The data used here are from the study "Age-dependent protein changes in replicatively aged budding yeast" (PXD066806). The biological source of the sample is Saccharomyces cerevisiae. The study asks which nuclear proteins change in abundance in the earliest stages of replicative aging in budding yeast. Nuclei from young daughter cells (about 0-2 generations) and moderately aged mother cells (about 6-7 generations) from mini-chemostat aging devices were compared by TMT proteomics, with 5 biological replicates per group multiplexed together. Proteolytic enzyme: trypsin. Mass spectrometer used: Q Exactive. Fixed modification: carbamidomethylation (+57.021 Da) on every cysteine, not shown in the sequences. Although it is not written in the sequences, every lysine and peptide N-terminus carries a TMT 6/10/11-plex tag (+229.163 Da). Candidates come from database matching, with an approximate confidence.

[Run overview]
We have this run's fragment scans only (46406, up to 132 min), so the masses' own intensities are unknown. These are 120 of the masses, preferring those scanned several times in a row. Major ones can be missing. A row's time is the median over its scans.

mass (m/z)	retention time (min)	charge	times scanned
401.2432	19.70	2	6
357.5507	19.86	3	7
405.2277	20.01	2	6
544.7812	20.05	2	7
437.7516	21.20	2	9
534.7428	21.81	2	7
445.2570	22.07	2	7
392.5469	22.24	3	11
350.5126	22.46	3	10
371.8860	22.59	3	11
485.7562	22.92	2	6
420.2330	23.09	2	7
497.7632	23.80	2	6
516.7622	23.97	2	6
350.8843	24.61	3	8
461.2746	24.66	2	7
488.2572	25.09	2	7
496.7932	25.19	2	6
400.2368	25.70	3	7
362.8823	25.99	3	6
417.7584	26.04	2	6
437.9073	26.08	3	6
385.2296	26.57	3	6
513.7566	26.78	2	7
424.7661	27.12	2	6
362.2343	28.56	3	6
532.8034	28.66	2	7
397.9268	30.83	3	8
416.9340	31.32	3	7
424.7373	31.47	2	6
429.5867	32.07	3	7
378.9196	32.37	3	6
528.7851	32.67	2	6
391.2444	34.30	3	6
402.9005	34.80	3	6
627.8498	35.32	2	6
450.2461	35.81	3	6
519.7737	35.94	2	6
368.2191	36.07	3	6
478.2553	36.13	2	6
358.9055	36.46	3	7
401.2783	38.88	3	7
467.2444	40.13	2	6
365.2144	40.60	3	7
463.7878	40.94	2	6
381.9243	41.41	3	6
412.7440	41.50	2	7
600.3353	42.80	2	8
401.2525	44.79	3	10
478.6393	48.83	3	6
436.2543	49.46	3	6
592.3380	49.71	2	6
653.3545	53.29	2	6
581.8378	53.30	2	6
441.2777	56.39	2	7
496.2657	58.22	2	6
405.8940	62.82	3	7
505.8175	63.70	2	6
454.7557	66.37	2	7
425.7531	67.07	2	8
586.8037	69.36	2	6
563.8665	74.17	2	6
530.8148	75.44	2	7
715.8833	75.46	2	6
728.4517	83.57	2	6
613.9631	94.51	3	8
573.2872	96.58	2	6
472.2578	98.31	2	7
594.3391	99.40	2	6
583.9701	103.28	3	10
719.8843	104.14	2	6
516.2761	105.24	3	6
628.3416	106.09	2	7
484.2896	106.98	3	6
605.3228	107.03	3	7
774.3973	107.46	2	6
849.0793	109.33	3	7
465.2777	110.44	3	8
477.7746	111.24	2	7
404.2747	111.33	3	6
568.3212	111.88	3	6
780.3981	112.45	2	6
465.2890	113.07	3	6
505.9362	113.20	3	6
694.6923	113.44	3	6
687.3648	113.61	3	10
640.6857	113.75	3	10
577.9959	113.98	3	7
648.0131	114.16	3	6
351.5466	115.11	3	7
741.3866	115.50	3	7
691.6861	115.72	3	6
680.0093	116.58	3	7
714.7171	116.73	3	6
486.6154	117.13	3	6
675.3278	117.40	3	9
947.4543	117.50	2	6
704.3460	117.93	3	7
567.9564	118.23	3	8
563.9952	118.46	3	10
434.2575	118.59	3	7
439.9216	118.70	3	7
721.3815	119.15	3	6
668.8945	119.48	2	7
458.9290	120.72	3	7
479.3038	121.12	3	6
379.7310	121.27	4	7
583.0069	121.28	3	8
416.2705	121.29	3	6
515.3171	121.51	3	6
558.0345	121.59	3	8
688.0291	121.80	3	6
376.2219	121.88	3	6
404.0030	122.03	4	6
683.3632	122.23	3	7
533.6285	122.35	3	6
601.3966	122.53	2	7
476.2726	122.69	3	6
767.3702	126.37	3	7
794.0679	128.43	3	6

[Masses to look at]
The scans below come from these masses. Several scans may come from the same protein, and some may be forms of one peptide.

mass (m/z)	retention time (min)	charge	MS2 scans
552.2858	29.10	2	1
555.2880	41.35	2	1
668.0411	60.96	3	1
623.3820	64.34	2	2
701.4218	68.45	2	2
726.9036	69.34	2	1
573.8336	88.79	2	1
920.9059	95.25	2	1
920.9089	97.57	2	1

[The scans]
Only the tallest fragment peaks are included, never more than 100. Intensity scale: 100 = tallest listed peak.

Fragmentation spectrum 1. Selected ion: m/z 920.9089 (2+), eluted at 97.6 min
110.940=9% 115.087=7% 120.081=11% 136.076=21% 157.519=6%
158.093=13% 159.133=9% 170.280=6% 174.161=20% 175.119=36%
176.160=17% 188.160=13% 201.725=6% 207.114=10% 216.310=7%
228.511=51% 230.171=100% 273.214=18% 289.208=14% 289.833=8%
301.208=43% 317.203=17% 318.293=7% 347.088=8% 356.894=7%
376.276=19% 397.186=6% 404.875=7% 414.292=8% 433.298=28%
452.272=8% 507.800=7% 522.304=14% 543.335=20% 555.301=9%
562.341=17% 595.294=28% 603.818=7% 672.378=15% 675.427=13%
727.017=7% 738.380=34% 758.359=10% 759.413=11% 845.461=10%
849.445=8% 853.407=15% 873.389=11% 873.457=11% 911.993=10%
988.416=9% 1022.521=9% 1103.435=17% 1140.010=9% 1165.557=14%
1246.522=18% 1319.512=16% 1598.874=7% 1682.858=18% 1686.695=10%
Possible identities:
- SYDYDDDSEISFR [0.99]
Annotated peaks: 230.171: whole tag | 175.119: y1 | 738.380: y6 | 595.294: b3 | 136.076: imm. Y | 1246.522: y10 | 1103.435: b7 | 317.203: b1 | 1319.512: b9 | 853.407: y7 | 289.208: a1 | 522.304: y4 | 158.093: y1-NH3 | 873.389: b5 | 120.081: imm. F | 758.359: b4 | 988.416: b6 | 452.272: a2

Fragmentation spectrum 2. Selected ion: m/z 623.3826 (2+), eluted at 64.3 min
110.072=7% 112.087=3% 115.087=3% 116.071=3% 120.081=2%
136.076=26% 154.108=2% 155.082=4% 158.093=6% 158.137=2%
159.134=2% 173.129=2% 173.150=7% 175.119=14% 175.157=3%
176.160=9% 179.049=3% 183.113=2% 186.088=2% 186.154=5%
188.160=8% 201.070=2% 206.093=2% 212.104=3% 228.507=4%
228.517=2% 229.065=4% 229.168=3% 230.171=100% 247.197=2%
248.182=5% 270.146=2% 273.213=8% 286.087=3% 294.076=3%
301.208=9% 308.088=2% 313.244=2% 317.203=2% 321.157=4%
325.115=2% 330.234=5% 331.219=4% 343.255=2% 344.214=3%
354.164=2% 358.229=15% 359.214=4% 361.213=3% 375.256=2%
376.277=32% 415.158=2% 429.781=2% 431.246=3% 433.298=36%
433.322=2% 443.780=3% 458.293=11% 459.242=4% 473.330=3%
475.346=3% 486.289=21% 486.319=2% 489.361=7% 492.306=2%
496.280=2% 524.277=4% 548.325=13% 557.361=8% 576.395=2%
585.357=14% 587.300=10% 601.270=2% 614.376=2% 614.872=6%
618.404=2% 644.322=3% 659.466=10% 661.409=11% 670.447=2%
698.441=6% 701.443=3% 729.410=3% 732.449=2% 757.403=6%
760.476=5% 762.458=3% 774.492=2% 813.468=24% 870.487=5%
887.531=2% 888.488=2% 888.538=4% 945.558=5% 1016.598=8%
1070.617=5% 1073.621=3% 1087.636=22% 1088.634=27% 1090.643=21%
Possible identities:
- AGQVLDGK [0.99]
Annotated peaks: 230.171: whole tag | 433.298: y2 | 376.277: y1 | 813.468: b6 | 486.289: b3 | 358.229: b2 | 585.357: b4 | 548.325: y3 | 661.409: y4 | 458.293: a3 | 301.208: b1 | 557.361: a4 | 273.213: a1 | 614.872: prec-NH3++ | 698.441: b5 | 945.558: y7 | 760.476: y5 | 870.487: b7 | 330.234: a2 | 888.538: y6 | 670.447: a5 | 614.376: prec-H2O++

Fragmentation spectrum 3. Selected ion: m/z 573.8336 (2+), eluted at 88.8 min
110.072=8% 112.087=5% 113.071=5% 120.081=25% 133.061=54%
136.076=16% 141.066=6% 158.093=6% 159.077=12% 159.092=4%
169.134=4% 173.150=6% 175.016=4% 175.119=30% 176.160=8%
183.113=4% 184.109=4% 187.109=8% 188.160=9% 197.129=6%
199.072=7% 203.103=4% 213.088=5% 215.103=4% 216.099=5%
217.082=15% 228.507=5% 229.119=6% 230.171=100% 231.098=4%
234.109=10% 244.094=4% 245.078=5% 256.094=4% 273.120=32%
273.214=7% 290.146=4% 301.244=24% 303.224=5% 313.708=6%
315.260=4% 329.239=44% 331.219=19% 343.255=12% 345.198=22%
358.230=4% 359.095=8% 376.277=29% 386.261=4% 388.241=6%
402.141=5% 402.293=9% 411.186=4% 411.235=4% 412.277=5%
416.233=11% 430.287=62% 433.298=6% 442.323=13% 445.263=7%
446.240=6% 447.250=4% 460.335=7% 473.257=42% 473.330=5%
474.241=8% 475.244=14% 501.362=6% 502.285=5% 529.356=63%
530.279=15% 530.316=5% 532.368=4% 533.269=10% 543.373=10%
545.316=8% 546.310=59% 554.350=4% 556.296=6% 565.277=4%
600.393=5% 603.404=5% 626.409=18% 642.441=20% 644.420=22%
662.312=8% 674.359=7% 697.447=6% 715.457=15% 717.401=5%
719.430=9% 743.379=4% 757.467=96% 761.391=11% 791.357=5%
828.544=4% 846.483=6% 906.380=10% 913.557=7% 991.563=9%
Possible identities:
- TVVIDVGTN [0.99]
Annotated peaks: 230.171: whole tag | 757.467: b5 | 529.356: b3 | 430.287: b2 | 133.061: y1 | 273.120: y3-H2O | 642.441: b4 | 331.219: b1 | 217.082: y2-NH3 | 234.109: y2 | 402.293: a2 | 913.557: b7 | 501.362: a3 | 216.099: y2-H2O | 412.277: b2-H2O | 303.224: a1

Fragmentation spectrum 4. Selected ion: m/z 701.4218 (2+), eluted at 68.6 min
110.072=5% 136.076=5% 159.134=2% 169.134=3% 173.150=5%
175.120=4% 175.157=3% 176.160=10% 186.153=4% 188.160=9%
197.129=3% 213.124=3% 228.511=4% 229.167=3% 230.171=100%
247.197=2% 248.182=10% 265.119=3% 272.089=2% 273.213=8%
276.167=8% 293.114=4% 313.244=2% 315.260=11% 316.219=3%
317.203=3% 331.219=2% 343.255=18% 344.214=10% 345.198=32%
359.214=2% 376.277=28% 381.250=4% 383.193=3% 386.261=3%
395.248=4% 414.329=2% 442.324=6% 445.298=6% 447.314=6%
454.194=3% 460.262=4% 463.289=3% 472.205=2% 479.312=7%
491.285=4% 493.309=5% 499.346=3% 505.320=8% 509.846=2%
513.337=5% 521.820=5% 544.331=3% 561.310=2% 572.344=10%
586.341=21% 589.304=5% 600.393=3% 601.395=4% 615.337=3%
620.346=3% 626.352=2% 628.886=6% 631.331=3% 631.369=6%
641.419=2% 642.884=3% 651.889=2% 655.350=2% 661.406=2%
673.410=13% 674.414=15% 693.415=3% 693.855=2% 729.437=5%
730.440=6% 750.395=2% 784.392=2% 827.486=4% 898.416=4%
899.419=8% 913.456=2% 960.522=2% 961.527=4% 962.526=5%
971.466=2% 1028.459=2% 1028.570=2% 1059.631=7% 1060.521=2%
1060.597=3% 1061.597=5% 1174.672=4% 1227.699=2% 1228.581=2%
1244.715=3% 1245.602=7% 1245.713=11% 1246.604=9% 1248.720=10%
Possible identities:
- LVGTEPEAK [0.99]
Annotated peaks: 230.171: whole tag | 376.277: y1 | 343.255: b1 | 673.410: y4 | 315.260: a1 | 447.314: y2 | 442.324: b2 | 729.437: b5 | 600.393: b4 | 499.346: b3 | 960.522: y7 | 414.329: a2

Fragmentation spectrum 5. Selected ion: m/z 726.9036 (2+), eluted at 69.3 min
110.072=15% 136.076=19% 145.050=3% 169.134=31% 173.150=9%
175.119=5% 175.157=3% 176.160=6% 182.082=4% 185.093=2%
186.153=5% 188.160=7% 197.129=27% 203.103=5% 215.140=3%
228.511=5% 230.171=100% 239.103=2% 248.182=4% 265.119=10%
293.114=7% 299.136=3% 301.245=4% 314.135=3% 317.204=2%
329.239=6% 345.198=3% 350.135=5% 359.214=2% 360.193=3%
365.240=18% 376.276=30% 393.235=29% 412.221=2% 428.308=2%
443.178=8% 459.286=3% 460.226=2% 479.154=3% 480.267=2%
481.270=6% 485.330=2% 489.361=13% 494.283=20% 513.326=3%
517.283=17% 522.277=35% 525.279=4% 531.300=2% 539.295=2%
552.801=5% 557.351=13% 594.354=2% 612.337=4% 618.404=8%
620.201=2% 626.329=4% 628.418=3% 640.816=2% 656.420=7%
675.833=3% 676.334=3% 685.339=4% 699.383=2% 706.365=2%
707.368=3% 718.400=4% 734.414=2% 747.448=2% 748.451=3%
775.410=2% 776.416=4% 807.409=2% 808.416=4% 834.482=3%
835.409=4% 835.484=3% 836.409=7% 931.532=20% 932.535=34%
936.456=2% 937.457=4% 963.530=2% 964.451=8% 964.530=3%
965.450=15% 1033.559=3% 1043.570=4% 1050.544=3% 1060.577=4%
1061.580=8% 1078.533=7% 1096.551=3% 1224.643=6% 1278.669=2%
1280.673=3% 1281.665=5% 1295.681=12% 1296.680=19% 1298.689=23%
Possible identities:
- YEPSEEIK [0.99]
Annotated peaks: 230.171: whole tag | 522.277: b2 | 376.276: y1 | 393.235: b1 | 931.532: y6 | 494.283: a2 | 136.076: imm. Y | 365.240: a1 | 489.361: y2 | 443.178: int EPSE | 618.404: y3 | 964.451: b6 | 835.409: b5 | 1060.577: y7 | 834.482: y5 | 314.135: int EPS | 807.409: a5 | 936.456: a6 | 747.448: y4 | 706.365: b4

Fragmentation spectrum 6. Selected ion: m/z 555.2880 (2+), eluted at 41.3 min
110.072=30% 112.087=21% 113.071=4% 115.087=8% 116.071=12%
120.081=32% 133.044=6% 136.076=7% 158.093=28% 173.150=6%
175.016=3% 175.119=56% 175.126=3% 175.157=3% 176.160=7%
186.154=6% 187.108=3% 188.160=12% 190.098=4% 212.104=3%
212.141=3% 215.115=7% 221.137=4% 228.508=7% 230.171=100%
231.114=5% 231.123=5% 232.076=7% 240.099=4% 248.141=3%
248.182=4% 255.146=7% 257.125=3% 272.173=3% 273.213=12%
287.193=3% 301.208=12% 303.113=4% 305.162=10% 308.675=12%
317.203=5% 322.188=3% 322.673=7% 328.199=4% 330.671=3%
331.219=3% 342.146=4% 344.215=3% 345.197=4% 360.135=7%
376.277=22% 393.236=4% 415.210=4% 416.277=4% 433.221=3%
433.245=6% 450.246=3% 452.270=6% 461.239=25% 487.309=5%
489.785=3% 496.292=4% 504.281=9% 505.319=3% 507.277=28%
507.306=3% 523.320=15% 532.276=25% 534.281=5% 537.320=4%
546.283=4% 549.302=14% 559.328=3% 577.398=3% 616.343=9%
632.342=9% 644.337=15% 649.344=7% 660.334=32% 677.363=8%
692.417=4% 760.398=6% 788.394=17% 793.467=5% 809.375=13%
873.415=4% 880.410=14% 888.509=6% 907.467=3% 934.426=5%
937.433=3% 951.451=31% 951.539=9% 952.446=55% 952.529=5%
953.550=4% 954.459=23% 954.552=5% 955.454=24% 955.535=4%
Possible identities:
- ACAQQFR [0.99]
Annotated peaks: 230.171: whole tag | 175.119: y1 | 120.081: imm. F | 660.334: b4 | 158.093: y1-NH3 | 461.239: b2 | 532.276: b3 | 112.087: imm. R-NH3 | 788.394: b5 | 809.375: y6 | 301.208: b1 | 273.213: a1 | 305.162: y2-NH3 | 632.342: a4 | 504.281: a3 | 360.135: int CAQ | 649.344: y5 | 760.398: a5 | 433.245: a2 | 133.044: imm. C(cam) | 546.283: prec-H2O++ | 433.221: y3-NH3 | 450.246: y3 | 322.188: y2

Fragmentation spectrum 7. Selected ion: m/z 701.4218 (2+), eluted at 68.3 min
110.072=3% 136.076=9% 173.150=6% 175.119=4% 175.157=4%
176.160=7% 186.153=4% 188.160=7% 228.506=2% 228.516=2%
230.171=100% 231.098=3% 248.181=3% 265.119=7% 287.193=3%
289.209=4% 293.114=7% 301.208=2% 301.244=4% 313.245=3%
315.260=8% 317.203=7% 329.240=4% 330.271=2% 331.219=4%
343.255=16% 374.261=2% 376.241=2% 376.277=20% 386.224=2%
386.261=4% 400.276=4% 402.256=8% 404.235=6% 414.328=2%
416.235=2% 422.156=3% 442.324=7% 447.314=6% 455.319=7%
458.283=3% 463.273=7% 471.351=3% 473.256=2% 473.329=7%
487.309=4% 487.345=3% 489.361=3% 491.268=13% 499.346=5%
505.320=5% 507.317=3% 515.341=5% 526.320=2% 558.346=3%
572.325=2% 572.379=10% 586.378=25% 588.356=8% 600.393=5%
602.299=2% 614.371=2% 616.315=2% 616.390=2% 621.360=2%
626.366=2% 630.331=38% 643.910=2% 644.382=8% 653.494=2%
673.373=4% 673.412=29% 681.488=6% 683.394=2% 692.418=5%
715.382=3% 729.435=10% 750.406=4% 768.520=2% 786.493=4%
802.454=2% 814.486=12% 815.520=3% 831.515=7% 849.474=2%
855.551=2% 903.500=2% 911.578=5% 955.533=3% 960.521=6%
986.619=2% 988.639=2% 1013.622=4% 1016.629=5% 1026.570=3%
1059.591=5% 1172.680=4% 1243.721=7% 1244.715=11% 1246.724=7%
The same precursor as scan 4 and at about the same time. The peaks in common include scan 4's b2, b3, b4, b5, y1, y2, y4 and y7.
Possible identities:
- LVGTEPEAK [0.99]
Annotated peaks: 230.171: whole tag | 673.412: y4 | 376.277: y1 | 343.255: b1 | 729.435: b5 | 315.260: a1 | 442.324: b2 | 960.521: y7 | 447.314: y2 | 1059.591: y8 | 499.346: b3 | 600.393: b4 | 692.418: prec-H2O++ | 471.351: a3 | 955.533: b7 | 558.346: y3-H2O | 1026.570: b8 | 414.328: a2 | 903.500: y6 | 802.454: y5

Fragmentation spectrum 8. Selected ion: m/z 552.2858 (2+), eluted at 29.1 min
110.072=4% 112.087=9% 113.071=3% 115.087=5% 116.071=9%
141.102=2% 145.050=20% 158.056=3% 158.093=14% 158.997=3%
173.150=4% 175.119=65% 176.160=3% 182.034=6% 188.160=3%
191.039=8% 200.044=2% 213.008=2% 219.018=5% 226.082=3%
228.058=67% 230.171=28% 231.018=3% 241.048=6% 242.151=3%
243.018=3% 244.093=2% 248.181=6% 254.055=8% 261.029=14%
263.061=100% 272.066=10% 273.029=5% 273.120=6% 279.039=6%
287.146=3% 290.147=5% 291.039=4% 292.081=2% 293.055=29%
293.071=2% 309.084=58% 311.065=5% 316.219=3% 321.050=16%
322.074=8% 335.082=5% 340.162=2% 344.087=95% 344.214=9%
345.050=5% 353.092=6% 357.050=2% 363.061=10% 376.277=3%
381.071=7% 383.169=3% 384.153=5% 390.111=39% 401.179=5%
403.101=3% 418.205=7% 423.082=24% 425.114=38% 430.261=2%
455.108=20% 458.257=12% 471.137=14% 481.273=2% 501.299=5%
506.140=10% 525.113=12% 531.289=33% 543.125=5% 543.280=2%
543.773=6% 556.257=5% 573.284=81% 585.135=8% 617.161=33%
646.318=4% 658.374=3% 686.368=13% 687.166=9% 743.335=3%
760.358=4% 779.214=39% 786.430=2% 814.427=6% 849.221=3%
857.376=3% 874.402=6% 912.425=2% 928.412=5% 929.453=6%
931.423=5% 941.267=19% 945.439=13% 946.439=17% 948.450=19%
Possible identities:
- NNDIQDR [0.99]
Annotated peaks: 573.284: b3 | 175.119: y1 | 531.289: y4 | 230.171: whole tag | 158.093: y1-NH3 | 686.368: b4 | 458.257: b2 | 112.087: imm. R-NH3 | 344.214: b1 | 418.205: y3 | 273.120: y2-NH3 | 543.773: prec-NH3++ | 814.427: b5 | 929.453: b6 | 290.147: y2 | 556.257: b3-NH3 | 401.179: y3-NH3 | 760.358: y6 | 646.318: y5 | 658.374: a4 | 743.335: y6-NH3 | 316.219: a1 | 430.261: a2 | 543.280: prec-H2O++ | 786.430: a5 | 912.425: b6-NH3

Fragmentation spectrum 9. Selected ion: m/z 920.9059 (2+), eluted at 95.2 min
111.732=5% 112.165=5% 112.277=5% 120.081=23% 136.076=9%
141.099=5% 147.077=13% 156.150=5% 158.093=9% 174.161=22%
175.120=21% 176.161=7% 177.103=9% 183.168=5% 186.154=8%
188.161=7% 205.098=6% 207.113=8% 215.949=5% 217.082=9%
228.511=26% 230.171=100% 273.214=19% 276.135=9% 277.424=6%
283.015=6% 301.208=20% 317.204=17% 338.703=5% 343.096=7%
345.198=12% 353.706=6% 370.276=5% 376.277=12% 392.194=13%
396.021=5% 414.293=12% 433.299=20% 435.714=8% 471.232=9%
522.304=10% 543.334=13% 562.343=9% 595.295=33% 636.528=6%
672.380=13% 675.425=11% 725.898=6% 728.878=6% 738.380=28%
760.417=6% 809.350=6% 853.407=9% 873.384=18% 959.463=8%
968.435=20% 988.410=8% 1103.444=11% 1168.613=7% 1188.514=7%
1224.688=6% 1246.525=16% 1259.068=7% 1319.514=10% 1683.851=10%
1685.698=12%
Same precursor as scan 1, but 2 min earlier. Recurring here: scan 1's b6, b7, b9, y1, y4, y6, y7 and y10.
Possible identities:
- SYDYDDDSEISFR [0.99]
Annotated peaks: 230.171: whole tag | 595.295: b3 | 738.380: y6 | 120.081: imm. F | 175.120: y1 | 968.435: y8 | 873.384: b5 | 317.204: b1 | 1246.525: y10 | 392.194: y3-NH3 | 1103.444: b7 | 1319.514: b9 | 522.304: y4 | 853.407: y7 | 158.093: y1-NH3 | 136.076: imm. Y | 988.410: b6

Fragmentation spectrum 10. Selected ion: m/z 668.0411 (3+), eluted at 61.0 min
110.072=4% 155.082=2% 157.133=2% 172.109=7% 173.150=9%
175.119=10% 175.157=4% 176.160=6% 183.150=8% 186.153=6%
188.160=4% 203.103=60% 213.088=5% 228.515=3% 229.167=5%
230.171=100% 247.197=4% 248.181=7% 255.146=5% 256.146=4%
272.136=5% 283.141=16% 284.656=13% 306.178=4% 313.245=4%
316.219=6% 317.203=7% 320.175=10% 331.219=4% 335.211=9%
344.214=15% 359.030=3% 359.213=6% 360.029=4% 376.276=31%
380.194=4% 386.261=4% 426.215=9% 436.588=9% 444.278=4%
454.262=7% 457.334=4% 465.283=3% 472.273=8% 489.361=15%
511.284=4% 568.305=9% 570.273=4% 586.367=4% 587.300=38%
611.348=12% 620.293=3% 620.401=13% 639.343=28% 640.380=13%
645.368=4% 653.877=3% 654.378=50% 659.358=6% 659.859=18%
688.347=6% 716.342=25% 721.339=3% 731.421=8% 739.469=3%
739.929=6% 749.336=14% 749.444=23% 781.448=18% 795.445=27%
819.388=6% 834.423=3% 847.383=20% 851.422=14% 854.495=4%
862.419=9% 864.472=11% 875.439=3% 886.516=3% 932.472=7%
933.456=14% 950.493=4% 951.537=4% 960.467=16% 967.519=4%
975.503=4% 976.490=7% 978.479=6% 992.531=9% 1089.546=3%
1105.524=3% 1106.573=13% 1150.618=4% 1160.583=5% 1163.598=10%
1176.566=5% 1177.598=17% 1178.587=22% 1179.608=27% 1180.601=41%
Possible identities:
- SHGGAPDVKPGQPLPS [0.99]
Annotated peaks: 230.171: whole tag | 203.103: y2 | 654.378: b9++ | 639.343: b5 | 795.445: b12++ | 283.141: int PGQ | 851.422: b7 | 284.656: b4++ | 611.348: a5 | 320.175: b5++ | 568.305: b4 | 426.215: b7++ | 731.421: b11++ | 454.262: b2 | 317.203: b1 | 380.194: int PGQP | 110.072: imm. H | 950.493: b8 | 645.368: b9-H2O++ | 511.284: b3 | 256.146: b3++

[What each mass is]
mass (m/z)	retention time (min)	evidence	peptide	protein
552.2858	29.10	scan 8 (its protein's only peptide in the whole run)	NNDIQDR	ERG11 (rests on one peptide)
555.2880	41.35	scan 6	ACAQQFR	ADE3
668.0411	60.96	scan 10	SHGGAPDVKPGQPLPS	ADE3
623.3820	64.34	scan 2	AGQVLDGK	ADE3
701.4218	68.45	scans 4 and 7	LVGTEPEAK	ADE3
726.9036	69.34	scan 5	YEPSEEIK	MSS116
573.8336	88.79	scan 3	TVVIDVGTN	ADE3
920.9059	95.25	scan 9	SYDYDDDSEISFR	MSS116
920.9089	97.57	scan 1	SYDYDDDSEISFR	MSS116

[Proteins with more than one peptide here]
- Scans 1, 5 and 9: 2 peptides of ATP-dependent RNA helicase MSS116, mitochondrial (MSS116, P15424). These scans cover residues 505-512 and 606-618 of its 664 residues.
- Scans 2, 3, 4, 6, 7 and 10: 5 peptides of C-1-tetrahydrofolate synthase, cytoplasmic (ADE3, P07245). These scans cover residues 2-16, 236-244, 663-671 and 718-733 of its 946 residues.